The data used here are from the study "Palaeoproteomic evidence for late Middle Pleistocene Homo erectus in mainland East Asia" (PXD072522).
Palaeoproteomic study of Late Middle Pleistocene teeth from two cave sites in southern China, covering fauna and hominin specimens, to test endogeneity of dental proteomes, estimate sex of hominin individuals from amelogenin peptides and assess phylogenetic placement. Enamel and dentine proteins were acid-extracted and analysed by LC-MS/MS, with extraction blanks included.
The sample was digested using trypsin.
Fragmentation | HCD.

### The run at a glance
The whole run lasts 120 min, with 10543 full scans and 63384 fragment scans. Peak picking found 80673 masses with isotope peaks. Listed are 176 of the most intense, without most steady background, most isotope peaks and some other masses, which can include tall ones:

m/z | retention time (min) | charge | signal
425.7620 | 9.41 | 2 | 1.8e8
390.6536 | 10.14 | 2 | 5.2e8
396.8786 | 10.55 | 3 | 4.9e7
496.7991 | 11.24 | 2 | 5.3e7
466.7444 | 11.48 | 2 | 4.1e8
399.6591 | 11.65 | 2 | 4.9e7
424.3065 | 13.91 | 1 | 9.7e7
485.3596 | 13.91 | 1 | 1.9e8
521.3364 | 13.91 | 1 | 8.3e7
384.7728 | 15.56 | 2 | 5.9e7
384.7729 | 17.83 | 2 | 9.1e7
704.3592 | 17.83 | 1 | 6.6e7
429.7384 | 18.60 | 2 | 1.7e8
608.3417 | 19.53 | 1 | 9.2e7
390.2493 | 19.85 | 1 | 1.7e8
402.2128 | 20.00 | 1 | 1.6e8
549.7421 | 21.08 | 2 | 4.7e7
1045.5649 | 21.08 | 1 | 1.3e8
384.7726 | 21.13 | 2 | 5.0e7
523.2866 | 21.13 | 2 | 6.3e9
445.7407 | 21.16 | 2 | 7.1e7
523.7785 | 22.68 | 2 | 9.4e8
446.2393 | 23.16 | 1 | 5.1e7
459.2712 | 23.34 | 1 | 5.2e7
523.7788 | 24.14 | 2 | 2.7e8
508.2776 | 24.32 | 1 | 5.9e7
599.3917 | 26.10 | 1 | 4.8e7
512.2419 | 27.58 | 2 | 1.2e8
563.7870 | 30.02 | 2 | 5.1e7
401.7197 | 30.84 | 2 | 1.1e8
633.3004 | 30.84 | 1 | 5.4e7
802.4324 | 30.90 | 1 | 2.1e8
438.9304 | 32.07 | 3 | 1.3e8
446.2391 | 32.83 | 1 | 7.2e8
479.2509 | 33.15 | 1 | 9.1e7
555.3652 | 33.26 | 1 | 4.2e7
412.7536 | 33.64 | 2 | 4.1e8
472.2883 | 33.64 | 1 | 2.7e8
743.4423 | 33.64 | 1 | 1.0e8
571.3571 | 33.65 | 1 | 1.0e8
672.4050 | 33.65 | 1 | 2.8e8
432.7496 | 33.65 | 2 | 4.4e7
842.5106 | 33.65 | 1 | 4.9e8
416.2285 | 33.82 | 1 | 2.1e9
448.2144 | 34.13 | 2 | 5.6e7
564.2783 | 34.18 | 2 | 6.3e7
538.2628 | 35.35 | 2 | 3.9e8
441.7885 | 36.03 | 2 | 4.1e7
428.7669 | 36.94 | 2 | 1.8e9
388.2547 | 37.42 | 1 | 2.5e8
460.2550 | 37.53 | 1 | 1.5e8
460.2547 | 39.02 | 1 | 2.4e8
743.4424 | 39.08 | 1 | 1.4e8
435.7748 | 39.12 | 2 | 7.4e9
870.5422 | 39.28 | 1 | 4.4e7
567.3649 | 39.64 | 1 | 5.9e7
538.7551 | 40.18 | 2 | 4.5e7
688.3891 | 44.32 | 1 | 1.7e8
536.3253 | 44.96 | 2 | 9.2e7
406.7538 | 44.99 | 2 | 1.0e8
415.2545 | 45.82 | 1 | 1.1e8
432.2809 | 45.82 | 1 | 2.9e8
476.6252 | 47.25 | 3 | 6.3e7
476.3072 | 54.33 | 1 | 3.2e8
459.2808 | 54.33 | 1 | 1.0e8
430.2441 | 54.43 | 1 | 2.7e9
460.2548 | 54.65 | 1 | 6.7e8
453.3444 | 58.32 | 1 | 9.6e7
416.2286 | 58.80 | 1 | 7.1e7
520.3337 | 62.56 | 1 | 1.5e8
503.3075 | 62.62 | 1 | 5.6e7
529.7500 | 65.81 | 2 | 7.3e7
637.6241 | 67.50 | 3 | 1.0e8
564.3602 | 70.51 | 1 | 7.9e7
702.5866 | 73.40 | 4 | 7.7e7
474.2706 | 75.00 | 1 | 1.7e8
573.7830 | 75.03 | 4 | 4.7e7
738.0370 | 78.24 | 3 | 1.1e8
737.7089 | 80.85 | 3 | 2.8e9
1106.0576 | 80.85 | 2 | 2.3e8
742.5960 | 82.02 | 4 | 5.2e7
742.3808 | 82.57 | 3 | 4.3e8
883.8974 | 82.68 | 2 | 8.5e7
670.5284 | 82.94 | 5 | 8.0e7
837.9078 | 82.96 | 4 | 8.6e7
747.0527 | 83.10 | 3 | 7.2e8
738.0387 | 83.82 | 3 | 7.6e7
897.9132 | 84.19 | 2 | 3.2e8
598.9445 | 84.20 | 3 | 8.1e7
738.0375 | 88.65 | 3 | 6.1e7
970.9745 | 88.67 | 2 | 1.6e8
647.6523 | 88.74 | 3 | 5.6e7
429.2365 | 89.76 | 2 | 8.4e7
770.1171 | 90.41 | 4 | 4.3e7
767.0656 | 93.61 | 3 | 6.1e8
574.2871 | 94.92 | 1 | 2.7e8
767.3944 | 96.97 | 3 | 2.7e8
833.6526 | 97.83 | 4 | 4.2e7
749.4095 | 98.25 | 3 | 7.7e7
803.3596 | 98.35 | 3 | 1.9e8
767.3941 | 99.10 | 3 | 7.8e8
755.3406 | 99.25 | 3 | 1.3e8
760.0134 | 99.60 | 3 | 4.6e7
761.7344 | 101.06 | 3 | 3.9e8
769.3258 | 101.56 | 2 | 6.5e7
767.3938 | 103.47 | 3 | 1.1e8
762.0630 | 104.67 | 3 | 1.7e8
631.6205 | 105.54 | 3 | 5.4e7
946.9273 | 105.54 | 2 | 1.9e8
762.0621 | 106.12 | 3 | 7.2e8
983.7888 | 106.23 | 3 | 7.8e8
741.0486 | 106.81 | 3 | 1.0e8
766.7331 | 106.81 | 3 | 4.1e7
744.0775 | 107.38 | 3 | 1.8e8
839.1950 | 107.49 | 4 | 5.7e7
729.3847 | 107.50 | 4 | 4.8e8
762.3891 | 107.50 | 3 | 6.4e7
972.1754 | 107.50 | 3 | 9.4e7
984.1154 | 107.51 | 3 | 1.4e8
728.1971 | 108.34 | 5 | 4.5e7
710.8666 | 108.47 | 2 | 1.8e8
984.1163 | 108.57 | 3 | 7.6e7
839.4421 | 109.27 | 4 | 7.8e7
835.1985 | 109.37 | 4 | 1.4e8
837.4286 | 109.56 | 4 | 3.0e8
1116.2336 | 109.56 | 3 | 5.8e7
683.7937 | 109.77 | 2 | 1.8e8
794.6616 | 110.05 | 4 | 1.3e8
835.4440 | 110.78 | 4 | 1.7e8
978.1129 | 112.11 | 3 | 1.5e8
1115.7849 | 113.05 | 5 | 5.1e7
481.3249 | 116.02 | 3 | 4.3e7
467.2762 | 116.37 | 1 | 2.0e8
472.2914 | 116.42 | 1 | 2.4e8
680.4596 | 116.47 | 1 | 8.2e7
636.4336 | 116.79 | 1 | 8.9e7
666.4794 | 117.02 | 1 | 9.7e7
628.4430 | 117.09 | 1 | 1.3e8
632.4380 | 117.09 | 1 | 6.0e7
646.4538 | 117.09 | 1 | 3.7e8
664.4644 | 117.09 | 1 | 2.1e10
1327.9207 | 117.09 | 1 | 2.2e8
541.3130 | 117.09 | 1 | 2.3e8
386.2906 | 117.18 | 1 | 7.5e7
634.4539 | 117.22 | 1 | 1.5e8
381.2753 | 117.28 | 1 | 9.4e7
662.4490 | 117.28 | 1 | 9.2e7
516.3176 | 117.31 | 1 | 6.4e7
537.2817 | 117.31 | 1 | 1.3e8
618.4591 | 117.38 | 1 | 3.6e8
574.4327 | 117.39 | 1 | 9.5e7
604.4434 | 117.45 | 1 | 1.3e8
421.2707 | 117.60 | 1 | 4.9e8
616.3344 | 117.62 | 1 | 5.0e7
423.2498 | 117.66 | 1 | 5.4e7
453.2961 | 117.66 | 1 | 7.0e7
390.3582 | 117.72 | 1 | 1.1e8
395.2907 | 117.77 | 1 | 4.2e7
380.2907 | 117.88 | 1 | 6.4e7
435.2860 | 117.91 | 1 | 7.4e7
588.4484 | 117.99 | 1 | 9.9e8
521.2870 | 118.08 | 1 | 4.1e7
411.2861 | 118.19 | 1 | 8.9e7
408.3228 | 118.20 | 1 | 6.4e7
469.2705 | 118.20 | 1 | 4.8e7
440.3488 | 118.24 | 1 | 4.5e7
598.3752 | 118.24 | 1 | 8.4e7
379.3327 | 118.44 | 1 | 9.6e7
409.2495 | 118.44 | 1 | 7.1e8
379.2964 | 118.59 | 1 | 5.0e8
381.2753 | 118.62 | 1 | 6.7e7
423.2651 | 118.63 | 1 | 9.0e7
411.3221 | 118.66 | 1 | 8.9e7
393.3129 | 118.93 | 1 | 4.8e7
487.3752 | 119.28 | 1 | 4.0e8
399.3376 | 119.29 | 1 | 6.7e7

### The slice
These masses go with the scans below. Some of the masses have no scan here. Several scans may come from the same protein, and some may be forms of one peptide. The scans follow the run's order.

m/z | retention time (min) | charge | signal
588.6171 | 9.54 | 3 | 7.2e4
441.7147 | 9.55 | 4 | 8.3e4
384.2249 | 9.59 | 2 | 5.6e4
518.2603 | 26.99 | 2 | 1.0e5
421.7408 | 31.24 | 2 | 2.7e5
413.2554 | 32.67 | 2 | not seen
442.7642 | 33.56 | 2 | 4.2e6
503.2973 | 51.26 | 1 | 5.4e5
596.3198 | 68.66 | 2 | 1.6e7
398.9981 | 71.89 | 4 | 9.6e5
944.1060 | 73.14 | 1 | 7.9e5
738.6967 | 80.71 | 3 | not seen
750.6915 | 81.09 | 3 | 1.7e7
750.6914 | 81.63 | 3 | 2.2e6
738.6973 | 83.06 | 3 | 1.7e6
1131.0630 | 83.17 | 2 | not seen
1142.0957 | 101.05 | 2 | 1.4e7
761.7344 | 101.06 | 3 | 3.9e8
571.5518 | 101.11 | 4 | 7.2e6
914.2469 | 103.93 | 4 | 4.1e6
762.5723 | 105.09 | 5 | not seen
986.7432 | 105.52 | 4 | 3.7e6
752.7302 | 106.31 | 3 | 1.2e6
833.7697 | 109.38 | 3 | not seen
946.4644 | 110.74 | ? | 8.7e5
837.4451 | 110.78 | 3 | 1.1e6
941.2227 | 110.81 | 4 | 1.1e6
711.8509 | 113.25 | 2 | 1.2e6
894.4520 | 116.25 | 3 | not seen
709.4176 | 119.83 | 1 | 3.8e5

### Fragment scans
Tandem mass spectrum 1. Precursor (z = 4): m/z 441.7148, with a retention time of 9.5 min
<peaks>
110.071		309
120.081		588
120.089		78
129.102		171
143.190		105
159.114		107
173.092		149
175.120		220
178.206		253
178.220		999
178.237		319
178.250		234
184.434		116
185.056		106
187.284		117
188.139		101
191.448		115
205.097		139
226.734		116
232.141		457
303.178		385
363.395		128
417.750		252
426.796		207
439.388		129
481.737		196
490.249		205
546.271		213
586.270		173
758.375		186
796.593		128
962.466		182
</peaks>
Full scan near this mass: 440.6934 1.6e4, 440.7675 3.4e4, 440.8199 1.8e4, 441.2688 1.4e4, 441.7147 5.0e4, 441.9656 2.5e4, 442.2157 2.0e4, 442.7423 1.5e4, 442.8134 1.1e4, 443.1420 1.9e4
Marked peaks: y_1 +R (175.12) | y_2 +G (232.14) | y_3 +A (303.18) | y_5 +NE (546.27) | b_2 +FG (205.10) | b_10 (962.47) | b_10^2+ (481.74) | y_6-NH3 (586.27) | Imm-H (110.07) | Imm-F (120.08)
Putative IDs:
1. FGQGVHHAAGQAGNEAGR [high]
Source protein: Suprabasin (SBSN, Q6UWP8, Homo sapiens)

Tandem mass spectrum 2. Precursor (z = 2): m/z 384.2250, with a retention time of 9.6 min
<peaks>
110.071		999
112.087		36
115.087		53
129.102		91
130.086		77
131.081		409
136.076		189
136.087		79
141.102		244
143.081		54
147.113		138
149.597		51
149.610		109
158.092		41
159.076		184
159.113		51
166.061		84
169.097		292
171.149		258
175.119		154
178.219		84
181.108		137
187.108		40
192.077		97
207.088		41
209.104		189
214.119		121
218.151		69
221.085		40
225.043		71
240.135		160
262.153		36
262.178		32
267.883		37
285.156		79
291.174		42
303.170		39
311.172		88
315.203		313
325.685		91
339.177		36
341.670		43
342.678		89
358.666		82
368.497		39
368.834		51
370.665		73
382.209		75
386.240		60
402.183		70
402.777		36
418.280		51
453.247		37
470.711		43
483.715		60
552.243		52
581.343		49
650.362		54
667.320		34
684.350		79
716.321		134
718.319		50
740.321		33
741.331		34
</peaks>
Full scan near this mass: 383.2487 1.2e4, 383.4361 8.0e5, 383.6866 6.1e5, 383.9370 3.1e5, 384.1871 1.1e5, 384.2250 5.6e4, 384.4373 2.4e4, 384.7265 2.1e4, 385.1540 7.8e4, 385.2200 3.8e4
Marked peaks: y_1 +K (147.11) | y_2 +A (218.15) | y_3 +P (315.20) | y_4 +A (386.24) | b_2 +PA (169.10) | b_3 +A (240.14) | b_4 +A (311.17) | b_5 +A (382.21) | b_6 +A (453.25) | y_1-H2O (129.10) | y_1-NH3 (130.09) | a_2 (141.10) | internal AAA (214.12) | internal AAAA (285.16)
Putative IDs:
1. PAAAAAPAK [very high]
Source protein: Large ribosomal subunit protein uL10 (RPLP0, P05388, Homo sapiens) (or a close relative)

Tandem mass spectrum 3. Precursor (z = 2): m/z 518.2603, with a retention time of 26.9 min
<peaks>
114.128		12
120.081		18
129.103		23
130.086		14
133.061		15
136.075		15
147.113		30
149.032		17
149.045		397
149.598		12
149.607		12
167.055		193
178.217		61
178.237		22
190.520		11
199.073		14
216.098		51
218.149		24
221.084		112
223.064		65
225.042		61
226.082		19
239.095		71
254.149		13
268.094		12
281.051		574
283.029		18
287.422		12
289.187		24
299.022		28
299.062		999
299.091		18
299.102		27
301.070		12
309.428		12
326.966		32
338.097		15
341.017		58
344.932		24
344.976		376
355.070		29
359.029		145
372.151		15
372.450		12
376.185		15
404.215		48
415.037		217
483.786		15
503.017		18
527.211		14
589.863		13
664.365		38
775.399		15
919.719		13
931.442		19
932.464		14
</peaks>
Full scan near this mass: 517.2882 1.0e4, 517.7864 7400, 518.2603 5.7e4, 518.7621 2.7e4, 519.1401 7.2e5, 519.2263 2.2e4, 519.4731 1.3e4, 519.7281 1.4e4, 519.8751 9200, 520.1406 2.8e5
Marked peaks: y_1 +K (147.11) | y_2 +A (218.15) | y_3 +A (289.19) | y_4 +D (404.22) | y_6 +FI (664.37) | b_4 (372.15) | y_1-H2O (129.10) | y_1-NH3 (130.09) | y_7-NH3 (775.40) | b_3-H2O (226.08) | a_3 (216.10) | Imm-F (120.08)
Putative IDs:
1. GGEQFIDAAK [high]
Source protein: trypsin (A0A7N5KFA4, Ailuropoda melanoleuca)

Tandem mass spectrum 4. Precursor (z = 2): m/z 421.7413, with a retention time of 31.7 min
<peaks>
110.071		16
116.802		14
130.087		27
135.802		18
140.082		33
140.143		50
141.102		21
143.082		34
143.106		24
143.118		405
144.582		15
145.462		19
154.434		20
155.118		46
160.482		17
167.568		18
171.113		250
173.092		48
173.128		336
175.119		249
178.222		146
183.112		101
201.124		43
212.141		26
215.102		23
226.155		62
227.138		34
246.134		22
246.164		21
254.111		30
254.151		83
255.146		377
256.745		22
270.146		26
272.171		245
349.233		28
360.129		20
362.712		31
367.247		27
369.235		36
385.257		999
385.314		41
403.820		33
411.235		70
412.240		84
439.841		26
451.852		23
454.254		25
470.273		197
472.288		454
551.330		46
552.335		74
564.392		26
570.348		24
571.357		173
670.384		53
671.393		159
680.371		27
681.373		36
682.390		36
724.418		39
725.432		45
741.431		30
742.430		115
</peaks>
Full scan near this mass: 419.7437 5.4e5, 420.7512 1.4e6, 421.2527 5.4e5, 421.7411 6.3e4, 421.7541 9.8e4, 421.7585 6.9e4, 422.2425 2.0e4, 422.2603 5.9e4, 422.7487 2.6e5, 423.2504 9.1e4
Marked peaks: y_1 +R (175.12) | y_2 +P (272.17) | y_3 +I (385.26) | y_4 +S (472.29) | y_2-NH3 (255.15) | y_3-H2O (367.25)
Putative IDs:
1. EQLSIPR [low]
2. ATPTSPIR [very low]
The evidence is split between these peptides.

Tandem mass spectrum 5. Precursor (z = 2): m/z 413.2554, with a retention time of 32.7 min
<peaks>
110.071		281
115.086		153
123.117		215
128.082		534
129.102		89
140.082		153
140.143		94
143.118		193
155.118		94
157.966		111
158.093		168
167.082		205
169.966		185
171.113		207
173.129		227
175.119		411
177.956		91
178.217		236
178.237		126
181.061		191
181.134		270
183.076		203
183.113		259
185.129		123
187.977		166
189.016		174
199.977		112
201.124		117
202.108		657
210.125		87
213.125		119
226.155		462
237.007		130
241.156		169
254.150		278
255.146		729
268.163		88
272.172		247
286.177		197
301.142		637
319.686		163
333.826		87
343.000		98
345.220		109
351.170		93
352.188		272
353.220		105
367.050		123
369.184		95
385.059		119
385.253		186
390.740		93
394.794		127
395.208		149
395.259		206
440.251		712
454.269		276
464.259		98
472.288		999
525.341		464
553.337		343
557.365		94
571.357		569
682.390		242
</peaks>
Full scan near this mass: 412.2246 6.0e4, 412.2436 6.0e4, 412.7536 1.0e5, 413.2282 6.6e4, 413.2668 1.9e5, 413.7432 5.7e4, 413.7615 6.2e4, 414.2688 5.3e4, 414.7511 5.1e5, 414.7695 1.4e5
Marked peaks: y_1 +R (175.12) | y_2 +P (272.17) | y_4 +LS (472.29) | b_2 +AL (185.13) | b_4 +AP (353.22) | b_6 +LS (553.34) | y_1-NH3 (158.09) | y_2-NH3 (255.15) | a_6 (525.34)
Putative IDs:
1. ALAPLSPR with an M+1 precursor [high]
Source protein: Beta-1,4-N-acetylgalactosaminyltransferase (B4GALNT4, G1LUZ3, Ailuropoda melanoleuca)

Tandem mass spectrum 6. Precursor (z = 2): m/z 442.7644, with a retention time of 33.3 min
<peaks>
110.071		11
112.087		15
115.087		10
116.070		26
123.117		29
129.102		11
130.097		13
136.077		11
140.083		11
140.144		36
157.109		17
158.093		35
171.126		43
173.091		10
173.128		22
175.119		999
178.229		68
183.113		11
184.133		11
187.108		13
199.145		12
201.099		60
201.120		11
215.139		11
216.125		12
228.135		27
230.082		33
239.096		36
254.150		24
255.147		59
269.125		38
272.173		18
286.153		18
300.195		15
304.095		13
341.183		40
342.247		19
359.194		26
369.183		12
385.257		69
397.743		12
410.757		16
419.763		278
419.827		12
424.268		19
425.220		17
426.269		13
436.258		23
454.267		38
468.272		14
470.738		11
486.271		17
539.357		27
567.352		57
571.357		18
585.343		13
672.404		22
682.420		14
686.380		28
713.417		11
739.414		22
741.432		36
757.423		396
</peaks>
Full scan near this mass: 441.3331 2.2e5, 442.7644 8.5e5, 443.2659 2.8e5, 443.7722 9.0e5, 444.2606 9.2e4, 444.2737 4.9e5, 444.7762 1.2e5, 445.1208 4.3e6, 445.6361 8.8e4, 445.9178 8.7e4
Marked peaks: y_1 +R (175.12) | y_2 +P (272.17) | y_3 +L (385.26) | y_5 +VS (571.36) | y_6 +D (686.38) | b_2 +VV (199.15) | y_1-H2O (157.11) | y_1-NH3 (158.09) | y_2-NH3 (255.15) | y_4-NH3^2+ (228.14) | internal VS (187.11) | internal VSL (300.20) | Imm-R-NH3 (112.09)
Putative IDs:
1. VVDVSLPR [high]
Source protein: Serpin family A member 12 (SERPINA12, D2HEM6, Ailuropoda melanoleuca)

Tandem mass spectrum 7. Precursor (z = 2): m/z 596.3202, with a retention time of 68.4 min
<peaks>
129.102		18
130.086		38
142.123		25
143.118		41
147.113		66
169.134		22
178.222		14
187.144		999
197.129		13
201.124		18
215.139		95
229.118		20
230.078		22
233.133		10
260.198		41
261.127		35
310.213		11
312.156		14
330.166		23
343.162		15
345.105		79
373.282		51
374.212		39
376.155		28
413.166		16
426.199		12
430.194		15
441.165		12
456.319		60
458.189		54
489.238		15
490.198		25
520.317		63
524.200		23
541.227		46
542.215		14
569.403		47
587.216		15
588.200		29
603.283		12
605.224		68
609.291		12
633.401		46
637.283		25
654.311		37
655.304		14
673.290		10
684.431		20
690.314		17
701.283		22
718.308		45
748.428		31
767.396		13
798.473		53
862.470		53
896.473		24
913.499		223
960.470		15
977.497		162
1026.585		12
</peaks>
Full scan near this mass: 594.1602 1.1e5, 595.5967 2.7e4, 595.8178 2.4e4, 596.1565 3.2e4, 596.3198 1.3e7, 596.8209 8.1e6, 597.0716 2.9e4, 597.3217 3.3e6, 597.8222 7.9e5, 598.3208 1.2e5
Marked peaks: -
Putative IDs: no confident match

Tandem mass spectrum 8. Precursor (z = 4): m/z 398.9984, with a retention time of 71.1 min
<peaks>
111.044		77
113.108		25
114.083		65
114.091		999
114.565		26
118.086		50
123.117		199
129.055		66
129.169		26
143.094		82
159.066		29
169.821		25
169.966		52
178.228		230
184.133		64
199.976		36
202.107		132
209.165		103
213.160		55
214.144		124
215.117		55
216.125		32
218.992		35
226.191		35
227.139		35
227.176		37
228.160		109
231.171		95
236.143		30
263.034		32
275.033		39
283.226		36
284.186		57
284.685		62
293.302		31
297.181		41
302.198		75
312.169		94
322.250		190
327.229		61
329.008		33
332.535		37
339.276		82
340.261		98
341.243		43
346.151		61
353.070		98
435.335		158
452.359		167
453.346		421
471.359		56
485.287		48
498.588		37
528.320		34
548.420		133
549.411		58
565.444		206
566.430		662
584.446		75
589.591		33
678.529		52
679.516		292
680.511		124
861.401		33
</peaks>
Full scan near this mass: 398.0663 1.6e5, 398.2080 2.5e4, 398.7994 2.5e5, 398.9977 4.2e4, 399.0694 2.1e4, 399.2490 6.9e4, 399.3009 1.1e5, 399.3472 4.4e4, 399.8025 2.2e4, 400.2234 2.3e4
Marked peaks: -
Putative IDs: no peptide assigned

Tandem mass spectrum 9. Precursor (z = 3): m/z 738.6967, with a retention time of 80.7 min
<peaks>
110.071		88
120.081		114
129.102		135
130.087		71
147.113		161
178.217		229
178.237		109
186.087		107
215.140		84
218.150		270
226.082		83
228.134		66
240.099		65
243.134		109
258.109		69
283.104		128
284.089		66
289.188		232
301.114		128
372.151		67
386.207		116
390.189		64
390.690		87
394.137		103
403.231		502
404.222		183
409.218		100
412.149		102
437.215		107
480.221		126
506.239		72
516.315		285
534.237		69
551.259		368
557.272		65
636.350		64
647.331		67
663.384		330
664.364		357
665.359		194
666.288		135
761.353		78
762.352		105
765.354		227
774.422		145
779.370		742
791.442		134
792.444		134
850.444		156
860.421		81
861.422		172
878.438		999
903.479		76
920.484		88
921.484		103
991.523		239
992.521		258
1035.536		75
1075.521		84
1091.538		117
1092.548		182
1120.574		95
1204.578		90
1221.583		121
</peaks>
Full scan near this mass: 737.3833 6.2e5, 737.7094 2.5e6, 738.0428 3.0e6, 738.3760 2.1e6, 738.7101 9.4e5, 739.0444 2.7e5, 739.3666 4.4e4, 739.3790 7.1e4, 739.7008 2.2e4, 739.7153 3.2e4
Marked peaks: y_1 +K (147.11) | y_2 +A (218.15) | y_6 (665.36) | b_4 (437.22) | b_5 +N (551.26) | b_7 +IN(+0.98) (779.37) | b_7^2+ (390.19) | b_8 +V (878.44) | b_9 +L (991.52) | b_10 +E (1120.57) | y_1-H2O (129.10) | y_1-NH3 (130.09) | b_5-NH3 (534.24) | b_7-H2O (761.35) | b_8-H2O (860.42) | a_4 (409.22) | a_8 (850.44) | internal EGN-H2O (283.10) | internal EGN (301.11) | internal HNIN(+0.98) (480.22) | Imm-H (110.07) | Imm-F (120.08) | b_9 isotope (992.52)
Putative IDs:
1. LGEHNIN(+0.98)VLEGNEQ(+0.98)FVNSAK [low]
2. LGEHNIN(+0.98)VLEGN(+0.98)EQFVNSAK [very low]
3. LGEHNIN(+0.98)VLEGNEQFVNSAK with an M+1 precursor [very low]
Source protein: Anionic trypsin-2 (A0A7N5JCN5, Ailuropoda melanoleuca)

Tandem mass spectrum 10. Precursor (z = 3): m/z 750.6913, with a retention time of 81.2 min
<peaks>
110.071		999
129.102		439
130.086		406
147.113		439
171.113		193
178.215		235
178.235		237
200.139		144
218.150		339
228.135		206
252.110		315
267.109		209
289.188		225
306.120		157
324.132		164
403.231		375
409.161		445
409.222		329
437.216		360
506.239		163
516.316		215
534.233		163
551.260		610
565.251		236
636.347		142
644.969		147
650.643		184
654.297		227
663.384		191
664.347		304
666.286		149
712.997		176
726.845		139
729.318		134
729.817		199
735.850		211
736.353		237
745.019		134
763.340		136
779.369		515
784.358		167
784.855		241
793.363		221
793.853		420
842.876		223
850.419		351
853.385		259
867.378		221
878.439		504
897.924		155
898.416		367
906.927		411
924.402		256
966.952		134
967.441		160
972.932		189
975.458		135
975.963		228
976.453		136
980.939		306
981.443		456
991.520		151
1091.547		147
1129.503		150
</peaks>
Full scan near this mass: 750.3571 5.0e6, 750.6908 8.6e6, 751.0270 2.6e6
Marked peaks: y_1 +K (147.11) | y_4 +QM(+15.99)E (551.26) | y_7 +TQS (867.38) | b_2 +QV (228.14) | y_1-H2O (129.10) | y_1-NH3 (130.09) | y_4-NH3 (534.23) | a_2 (200.14)
Putative IDs:
1. QVLSNSRQEDAGPTQSQM(+15.99)EK with an M+1 precursor [low]
Source protein: Cyclin-dependent kinase-like 3 (PANDA_000751, D2GVJ2, Ailuropoda melanoleuca), if the peptide is right

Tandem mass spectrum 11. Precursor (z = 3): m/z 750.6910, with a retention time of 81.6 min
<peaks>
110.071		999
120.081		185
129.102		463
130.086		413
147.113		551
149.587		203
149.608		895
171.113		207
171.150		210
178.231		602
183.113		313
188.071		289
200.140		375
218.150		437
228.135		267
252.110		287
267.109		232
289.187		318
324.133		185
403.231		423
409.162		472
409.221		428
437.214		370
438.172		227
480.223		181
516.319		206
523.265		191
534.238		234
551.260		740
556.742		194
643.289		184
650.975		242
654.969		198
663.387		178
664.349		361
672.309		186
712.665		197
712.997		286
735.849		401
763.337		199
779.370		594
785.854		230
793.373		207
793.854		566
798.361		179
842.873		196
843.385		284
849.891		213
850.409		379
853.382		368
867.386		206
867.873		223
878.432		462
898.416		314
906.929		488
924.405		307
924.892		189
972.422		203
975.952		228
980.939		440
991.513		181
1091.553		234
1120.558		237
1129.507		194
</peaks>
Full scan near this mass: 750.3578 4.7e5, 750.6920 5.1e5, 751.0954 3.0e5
Marked peaks: y_1 +K (147.11) | y_4 +QM(+15.99)E (551.26) | y_7 +TQS (867.39) | b_2 +QV (228.14) | b_16^2+ (849.89) | y_1-H2O (129.10) | y_1-NH3 (130.09) | a_2 (200.14)
Putative IDs:
1. QVLSNSRQEDAGPTQSQM(+15.99)EK with an M+1 precursor [very low]
Source protein: Cyclin-dependent kinase-like 3 (PANDA_000751, D2GVJ2, Ailuropoda melanoleuca), if the peptide is right

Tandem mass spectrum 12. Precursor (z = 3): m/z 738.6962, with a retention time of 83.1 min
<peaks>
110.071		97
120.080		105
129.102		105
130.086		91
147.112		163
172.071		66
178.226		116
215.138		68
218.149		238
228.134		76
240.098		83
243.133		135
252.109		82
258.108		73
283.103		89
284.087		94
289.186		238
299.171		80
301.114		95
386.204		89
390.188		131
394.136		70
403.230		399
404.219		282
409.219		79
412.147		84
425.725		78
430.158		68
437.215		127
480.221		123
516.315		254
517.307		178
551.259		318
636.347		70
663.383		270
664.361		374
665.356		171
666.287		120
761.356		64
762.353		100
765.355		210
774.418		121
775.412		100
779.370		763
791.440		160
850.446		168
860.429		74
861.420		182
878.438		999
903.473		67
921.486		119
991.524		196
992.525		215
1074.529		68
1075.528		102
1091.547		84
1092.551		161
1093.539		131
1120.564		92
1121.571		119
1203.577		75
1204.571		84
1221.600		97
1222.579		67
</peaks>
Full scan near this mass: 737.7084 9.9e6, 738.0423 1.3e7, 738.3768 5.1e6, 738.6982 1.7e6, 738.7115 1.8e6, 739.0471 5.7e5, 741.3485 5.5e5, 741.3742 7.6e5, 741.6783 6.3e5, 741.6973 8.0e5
Marked peaks: y_1 +K (147.11) | y_2 +A (218.15) | y_6 (665.36) | y_10 (1093.54) | y_11 +E (1222.58) | b_4 (437.22) | b_5 +N (551.26) | b_7 +IN(+0.98) (779.37) | b_7^2+ (390.19) | b_8 +V (878.44) | b_9 +L (991.52) | b_10 +E (1120.56) | y_1-H2O (129.10) | y_1-NH3 (130.09) | y_7-H2O (775.41) | y_10-H2O (1075.53) | y_11-H2O (1204.57) | b_7-H2O (761.36) | b_8-H2O (860.43) | b_8-NH3 (861.42) | a_4 (409.22) | a_8 (850.45) | internal GN (172.07) | internal LE-CO (215.14) | internal NI (228.13) | internal EQ-H2O (240.10) | internal LE (243.13) | internal HN (252.11) | internal EQ (258.11) | internal EGN-H2O (283.10) | internal EGN (301.11) | internal EGNE (430.16) | internal HNIN(+0.98) (480.22) | Imm-H (110.07) | Imm-F (120.08) | b_7-H2O isotope (762.35) | b_9 isotope (992.53) | b_10 isotope (1121.57)
Putative IDs:
1. LGEHNIN(+0.98)VLEGNEQFVNSAK with an M+1 precursor [moderate]
2. LGEHNIN(+0.98)VLEGN(+0.98)EQFVNSAK [very low]
Source protein: Anionic trypsin-2 (A0A7N5JCN5, Ailuropoda melanoleuca)

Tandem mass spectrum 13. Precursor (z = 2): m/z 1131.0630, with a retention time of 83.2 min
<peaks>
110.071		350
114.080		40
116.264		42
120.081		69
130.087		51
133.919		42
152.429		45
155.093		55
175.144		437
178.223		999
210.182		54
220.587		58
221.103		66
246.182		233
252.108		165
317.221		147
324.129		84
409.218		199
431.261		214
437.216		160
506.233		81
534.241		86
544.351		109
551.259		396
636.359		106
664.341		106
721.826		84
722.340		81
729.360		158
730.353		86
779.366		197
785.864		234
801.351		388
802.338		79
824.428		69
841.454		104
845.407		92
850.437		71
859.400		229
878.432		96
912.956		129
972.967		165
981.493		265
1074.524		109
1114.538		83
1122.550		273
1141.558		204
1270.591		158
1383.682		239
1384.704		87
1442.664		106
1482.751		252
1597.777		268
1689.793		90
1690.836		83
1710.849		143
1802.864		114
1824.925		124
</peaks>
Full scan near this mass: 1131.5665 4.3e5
Marked peaks: y_4 (551.26) | y_5 +L (664.34) | y_6 +D (779.37) | y_9 +YKA (1141.56) | y_10 +Q(+0.98) (1270.59) | y_11 +L (1383.68) | b_8 (878.43) | b_13 (1482.75) | b_14 +D (1597.78) | b_15 +L (1710.85) | y_1-NH3 (130.09) | y_4-NH3 (534.24) | prec-NH3^2+ (1122.55)
Putative IDs:
1. KAYGLQ(+0.98)SELQ(+0.98)YKADLAWM(+15.99)K [low]
Source protein: Nebulin-related-anchoring protein (NRAP, Q86VF7, Homo sapiens), if the peptide is right

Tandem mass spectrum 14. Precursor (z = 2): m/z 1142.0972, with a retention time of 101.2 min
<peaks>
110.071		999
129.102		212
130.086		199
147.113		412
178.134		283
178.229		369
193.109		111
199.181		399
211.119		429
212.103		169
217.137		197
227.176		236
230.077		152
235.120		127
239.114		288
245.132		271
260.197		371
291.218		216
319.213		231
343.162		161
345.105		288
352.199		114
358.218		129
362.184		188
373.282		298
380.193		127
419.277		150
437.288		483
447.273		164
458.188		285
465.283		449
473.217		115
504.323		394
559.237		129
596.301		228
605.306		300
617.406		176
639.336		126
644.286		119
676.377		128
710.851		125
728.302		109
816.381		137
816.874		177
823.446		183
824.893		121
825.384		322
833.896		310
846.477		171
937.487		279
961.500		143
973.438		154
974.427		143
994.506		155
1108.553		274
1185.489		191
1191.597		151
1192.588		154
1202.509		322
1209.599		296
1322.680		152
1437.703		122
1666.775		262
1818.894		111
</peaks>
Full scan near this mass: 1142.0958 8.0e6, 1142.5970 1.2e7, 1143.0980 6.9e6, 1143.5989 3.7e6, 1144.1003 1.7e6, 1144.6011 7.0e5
Marked peaks: y_1 +K (147.11) | y_2 +I (260.20) | y_3 +L (373.28) | y_4 +M (504.32) | y_5 +I (617.41) | y_7 +ND (846.48) | y_8 +D (961.50) | y_16 (1818.89) | b_2 +II (227.18) | b_4 +TH (465.28) | b_6 +PN (676.38) | b_7 +F (823.45) | b_8 +N (937.49) | b_9 +G (994.51) | b_10 +N (1108.55) | b_11 +T (1209.60) | b_11^2+ (605.31) | b_12 +L (1322.68) | b_13 +D (1437.70) | b_15 +ND (1666.78) | b_15^2+ (833.90) | y_1-H2O (129.10) | y_1-NH3 (130.09) | b_4-H2O (447.27) | b_11-H2O (1191.60) | b_11-NH3 (1192.59) | b_11-H2O^2+ (596.30) | b_13-NH3^2+ (710.85) | b_15-H2O^2+ (824.89) | b_15-NH3^2+ (825.38) | a_2 (199.18) | a_4 (437.29) | internal TH-CO (211.12) | internal PN (212.10) | internal IM-CO (217.14) | internal DN (230.08) | internal HP (235.12) | internal TH (239.11) | internal IM (245.13) | internal LDN (343.16) | internal DND (345.11) | internal ITH (352.20) | internal IML (358.22) | internal LDND (458.19) | internal PNFN (473.22) | Imm-H (110.07)
Putative IDs:
1. IITHPNFNGNTLDNDIMLIK [very high]
Source protein: Trypsin (P00761, Sus scrofa), a common contaminant

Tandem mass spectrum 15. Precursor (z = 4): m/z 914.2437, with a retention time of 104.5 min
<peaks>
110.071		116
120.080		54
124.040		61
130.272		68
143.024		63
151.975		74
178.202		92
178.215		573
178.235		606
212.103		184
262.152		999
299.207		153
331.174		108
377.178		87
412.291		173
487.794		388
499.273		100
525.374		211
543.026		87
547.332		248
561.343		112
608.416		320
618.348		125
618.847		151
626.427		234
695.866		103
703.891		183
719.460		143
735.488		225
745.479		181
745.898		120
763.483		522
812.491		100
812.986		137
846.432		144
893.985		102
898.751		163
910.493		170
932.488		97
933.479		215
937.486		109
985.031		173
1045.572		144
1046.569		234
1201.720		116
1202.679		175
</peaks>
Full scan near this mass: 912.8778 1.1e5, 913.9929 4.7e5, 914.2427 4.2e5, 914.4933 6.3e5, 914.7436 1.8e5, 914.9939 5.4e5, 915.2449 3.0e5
Marked peaks: -
Putative IDs: no confident match

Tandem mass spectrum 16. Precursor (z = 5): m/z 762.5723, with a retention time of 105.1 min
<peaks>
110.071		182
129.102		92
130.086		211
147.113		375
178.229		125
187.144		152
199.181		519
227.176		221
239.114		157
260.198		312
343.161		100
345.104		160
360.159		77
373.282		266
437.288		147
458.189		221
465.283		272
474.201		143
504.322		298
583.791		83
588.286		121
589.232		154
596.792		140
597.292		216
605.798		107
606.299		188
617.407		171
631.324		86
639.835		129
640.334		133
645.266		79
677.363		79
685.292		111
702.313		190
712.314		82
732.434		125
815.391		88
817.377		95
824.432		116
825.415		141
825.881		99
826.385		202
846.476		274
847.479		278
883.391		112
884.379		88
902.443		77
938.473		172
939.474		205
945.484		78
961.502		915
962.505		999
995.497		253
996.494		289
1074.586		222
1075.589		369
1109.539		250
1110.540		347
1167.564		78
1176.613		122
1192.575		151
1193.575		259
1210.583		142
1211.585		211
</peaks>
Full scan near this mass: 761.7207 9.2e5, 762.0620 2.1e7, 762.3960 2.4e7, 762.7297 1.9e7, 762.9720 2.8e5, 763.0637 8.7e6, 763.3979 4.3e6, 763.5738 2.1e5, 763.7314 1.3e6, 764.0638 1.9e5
Marked peaks: -
Putative IDs: no reliable match

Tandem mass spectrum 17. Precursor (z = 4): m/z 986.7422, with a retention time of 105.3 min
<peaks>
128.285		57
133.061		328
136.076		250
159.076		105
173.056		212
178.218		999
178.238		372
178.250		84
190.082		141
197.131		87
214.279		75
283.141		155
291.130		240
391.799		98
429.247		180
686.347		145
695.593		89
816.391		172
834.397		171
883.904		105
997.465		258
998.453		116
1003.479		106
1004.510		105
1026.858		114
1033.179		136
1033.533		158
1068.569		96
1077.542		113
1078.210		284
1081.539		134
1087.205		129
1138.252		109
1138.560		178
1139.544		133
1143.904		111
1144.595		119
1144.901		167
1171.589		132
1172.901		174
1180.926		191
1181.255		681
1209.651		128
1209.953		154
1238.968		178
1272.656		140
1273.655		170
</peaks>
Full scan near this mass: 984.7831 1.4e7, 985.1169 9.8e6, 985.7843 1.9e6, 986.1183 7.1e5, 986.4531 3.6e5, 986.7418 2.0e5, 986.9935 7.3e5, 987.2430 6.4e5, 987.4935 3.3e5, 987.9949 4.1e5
Marked peaks: y_9 (1033.53) | y_10-NH3 (1144.60) | Imm-Y (136.08)
Putative IDs:
1. YTLQASTFQM(+15.99)AILLQYNTEDAYTVQQLTDSTQIK with an M+1 precursor [very low]
Source protein: Cullin-1 (CUL1, Q13616, Homo sapiens), if the peptide is right

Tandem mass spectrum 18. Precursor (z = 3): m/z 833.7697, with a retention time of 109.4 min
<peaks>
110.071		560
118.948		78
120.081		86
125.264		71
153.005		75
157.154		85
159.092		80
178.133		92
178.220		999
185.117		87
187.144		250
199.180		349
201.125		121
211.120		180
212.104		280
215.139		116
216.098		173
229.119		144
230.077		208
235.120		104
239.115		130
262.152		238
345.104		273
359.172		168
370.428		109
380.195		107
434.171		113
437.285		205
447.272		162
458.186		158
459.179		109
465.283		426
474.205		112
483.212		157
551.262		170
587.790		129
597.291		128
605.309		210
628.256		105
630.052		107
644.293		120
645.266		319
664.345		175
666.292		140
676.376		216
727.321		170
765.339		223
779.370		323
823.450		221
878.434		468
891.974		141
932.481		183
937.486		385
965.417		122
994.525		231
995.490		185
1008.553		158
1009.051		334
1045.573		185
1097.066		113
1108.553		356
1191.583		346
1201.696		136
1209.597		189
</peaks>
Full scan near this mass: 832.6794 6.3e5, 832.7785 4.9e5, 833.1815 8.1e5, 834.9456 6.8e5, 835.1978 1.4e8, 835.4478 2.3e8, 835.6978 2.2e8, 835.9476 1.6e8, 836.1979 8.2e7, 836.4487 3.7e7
Relative to scan 14, the neutral mass is about 216.11 Da heavier. The peaks in common include scan 14's b_4, b_6, b_7, b_8, b_9, b_10, b_11 and b_11^2+.
Marked peaks: b_4 (465.28) | b_6 +PN (676.38) | b_7 +F (823.45) | b_8 +N (937.49) | b_9 +G (994.53) | b_10 +N (1108.55) | b_11 +T (1209.60) | b_11^2+ (605.31) | y_2-H2O (201.13) | y_9-NH3 (1045.57) | b_4-H2O (447.27) | b_11-H2O (1191.58) | a_2 (199.18) | a_4 (437.29) | internal DND (345.10) | internal PNF (359.17) | internal LDND (458.19) | Imm-H (110.07) | Imm-F (120.08)
Putative IDs:
1. IITHPNFNGNTLDNDIM(+15.99)LIKLS [moderate]
Source protein: Trypsin (P00761, Sus scrofa), a common contaminant, if the peptide is right

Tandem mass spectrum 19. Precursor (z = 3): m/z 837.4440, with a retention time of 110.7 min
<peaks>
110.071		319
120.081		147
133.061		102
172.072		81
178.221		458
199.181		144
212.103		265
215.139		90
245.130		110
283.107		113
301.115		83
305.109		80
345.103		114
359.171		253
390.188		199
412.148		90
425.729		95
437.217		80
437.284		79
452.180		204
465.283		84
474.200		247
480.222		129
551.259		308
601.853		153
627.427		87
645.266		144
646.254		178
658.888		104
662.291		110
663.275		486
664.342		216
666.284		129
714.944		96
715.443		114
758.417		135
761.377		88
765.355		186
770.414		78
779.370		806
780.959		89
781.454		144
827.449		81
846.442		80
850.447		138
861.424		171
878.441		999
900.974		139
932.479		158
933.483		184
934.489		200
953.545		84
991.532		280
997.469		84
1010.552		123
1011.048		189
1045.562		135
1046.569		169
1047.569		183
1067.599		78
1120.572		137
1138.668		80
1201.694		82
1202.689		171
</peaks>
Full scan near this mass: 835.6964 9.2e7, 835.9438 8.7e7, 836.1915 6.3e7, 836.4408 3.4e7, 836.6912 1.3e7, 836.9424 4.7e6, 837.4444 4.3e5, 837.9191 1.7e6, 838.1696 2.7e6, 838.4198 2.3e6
Marked peaks: -
Putative IDs: unidentified

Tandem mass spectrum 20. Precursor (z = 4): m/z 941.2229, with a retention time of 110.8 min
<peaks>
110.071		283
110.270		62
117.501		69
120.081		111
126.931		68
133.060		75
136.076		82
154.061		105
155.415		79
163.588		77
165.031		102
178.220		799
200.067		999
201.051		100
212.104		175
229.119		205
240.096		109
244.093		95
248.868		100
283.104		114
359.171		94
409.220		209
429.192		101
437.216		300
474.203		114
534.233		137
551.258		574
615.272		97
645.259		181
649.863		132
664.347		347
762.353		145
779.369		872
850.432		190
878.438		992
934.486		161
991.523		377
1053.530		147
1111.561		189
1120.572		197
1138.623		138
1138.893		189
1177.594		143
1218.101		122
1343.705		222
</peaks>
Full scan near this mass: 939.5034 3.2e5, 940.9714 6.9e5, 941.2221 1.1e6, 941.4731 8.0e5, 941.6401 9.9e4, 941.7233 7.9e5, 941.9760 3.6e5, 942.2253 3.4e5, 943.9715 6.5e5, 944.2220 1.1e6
Marked peaks: y_1 +N (133.06) | b_4 (437.22) | b_5 +N (551.26) | b_6 +I (664.35) | b_7 +D (779.37) | b_8 +V (878.44) | b_9 +L (991.52) | b_10 +E (1120.57) | b_11 +G (1177.59) | y_6-H2O (615.27) | b_5-NH3 (534.23) | b_7-NH3 (762.35) | a_4 (409.22) | internal PN (212.10) | internal ID (229.12) | internal NE (244.09) | internal PNF (359.17) | Imm-H (110.07) | Imm-F (120.08)
Putative IDs:
1. LGEHNIDVLEGNEQFINAAKIITHPNFNGNTLDN [high]
Source protein: Trypsin (P00761, Sus scrofa), a common contaminant

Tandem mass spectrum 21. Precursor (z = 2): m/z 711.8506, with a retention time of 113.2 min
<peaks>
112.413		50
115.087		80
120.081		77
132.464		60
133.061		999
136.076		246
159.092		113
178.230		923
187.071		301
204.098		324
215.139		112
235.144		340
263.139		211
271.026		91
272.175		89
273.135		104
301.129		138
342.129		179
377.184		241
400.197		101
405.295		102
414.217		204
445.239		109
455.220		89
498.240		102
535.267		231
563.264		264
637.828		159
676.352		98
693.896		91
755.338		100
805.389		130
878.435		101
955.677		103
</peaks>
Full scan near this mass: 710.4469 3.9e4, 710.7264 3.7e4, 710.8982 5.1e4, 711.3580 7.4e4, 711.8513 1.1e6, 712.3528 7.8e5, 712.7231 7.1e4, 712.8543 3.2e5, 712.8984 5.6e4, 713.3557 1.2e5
Marked peaks: y_1 +N (133.06) | y_2 +A (204.10) | b_2 +YV (263.14) | b_3 +N (377.18) | b_4 +W (563.26) | b_5 +I (676.35) | b_6 +Q(+0.98) (805.39) | y_2-NH3 (187.07) | a_2 (235.14) | a_4 (535.27) | internal TI (215.14) | internal NW-CO (273.14) | internal NW (301.13) | internal VNW (400.20) | internal NWI (414.22) | Imm-Y (136.08) | Imm-W (159.09)
Putative IDs:
1. YVNWIQ(+0.98)Q(+0.98)TIAAN [very high]
Source protein: Trypsin (P00761, Sus scrofa), a common contaminant

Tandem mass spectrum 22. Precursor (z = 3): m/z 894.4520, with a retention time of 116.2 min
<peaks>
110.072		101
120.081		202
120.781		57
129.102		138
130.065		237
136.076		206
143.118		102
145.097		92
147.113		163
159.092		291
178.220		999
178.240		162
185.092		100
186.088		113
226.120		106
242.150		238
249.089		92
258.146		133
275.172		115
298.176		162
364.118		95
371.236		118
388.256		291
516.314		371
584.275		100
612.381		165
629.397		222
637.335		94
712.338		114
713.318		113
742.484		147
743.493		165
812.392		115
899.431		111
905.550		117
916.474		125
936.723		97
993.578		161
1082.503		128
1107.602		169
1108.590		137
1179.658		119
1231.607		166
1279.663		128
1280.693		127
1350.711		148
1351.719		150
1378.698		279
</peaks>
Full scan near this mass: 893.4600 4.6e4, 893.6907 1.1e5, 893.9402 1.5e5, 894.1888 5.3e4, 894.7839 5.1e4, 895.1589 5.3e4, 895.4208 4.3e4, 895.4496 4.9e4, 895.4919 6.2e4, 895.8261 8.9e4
Marked peaks: -
Putative IDs: no reliable match

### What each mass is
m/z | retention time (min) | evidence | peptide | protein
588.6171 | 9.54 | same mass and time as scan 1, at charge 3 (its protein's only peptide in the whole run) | FGQGVHHAAGQAGNEAGR | SBSN (rests on one peptide)
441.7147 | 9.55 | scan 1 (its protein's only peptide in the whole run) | FGQGVHHAAGQAGNEAGR | SBSN (rests on one peptide)
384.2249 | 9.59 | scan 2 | PAAAAAPAK | RPLP0 (or a close relative)
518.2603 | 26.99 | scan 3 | GGEQFIDAAK | trypsin (A0A7N5KFA4)
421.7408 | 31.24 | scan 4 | EQLSIPR (only a guess) | -
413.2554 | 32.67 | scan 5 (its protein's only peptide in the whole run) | ALAPLSPR with an M+1 precursor | B4GALNT4 (rests on one peptide)
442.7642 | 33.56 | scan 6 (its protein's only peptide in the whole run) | VVDVSLPR | SERPINA12 (rests on one peptide)
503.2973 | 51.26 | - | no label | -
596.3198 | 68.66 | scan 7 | no label | -
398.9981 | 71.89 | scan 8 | no label | -
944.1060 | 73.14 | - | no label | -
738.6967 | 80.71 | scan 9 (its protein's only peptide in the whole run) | LGEHNIN(+0.98)VLEGNEQ(+0.98)FVNSAK (modification uncertain) | Anionic trypsin-2 (A0A7N5JCN5) (rests on one peptide)
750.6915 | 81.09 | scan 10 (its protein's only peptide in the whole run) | QVLSNSRQEDAGPTQSQM(+15.99)EK with an M+1 precursor (only a guess) | Cyclin-dependent kinase-like 3 (D2GVJ2), if the peptide is right (rests on one peptide)
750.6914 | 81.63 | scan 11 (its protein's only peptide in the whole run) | QVLSNSRQEDAGPTQSQM(+15.99)EK with an M+1 precursor (only a guess) | Cyclin-dependent kinase-like 3 (D2GVJ2), if the peptide is right (rests on one peptide)
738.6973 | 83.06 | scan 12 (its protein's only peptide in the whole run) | LGEHNIN(+0.98)VLEGNEQFVNSAK with an M+1 precursor (modification uncertain) | Anionic trypsin-2 (A0A7N5JCN5) (rests on one peptide)
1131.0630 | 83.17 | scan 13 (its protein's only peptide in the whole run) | KAYGLQ(+0.98)SELQ(+0.98)YKADLAWM(+15.99)K (uncertain) | NRAP, if the peptide is right (rests on one peptide)
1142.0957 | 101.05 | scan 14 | IITHPNFNGNTLDNDIMLIK | Trypsin (P00761) of Sus scrofa, a contaminant
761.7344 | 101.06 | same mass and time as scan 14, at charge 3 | IITHPNFNGNTLDNDIMLIK | Trypsin (P00761) of Sus scrofa, a contaminant
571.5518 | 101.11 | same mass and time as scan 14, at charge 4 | IITHPNFNGNTLDNDIMLIK | Trypsin (P00761) of Sus scrofa, a contaminant
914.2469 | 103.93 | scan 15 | no label | -
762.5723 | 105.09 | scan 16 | no label | -
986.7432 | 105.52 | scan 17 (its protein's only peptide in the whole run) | YTLQASTFQM(+15.99)AILLQYNTEDAYTVQQLTDSTQIK with an M+1 precursor (only a guess) | CUL1, if the peptide is right (rests on one peptide)
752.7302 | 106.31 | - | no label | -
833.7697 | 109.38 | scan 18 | IITHPNFNGNTLDNDIM(+15.99)LIKLS (uncertain) | Trypsin (P00761) of Sus scrofa, a contaminant, if the peptide is right
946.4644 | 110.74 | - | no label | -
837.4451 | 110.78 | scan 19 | no label | -
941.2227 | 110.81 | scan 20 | LGEHNIDVLEGNEQFINAAKIITHPNFNGNTLDN | Trypsin (P00761) of Sus scrofa, a contaminant
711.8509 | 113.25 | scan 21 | YVNWIQ(+0.98)Q(+0.98)TIAAN | Trypsin (P00761) of Sus scrofa, a contaminant
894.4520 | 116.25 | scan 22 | no label | -
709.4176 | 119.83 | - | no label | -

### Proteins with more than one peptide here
- Scans 14, 20 and 21: 3 peptides of Trypsin (P00761, Sus scrofa), a common contaminant. These scans cover residues 58-97 and 220-231 of its 231 residues. Scan 18 may belong here too.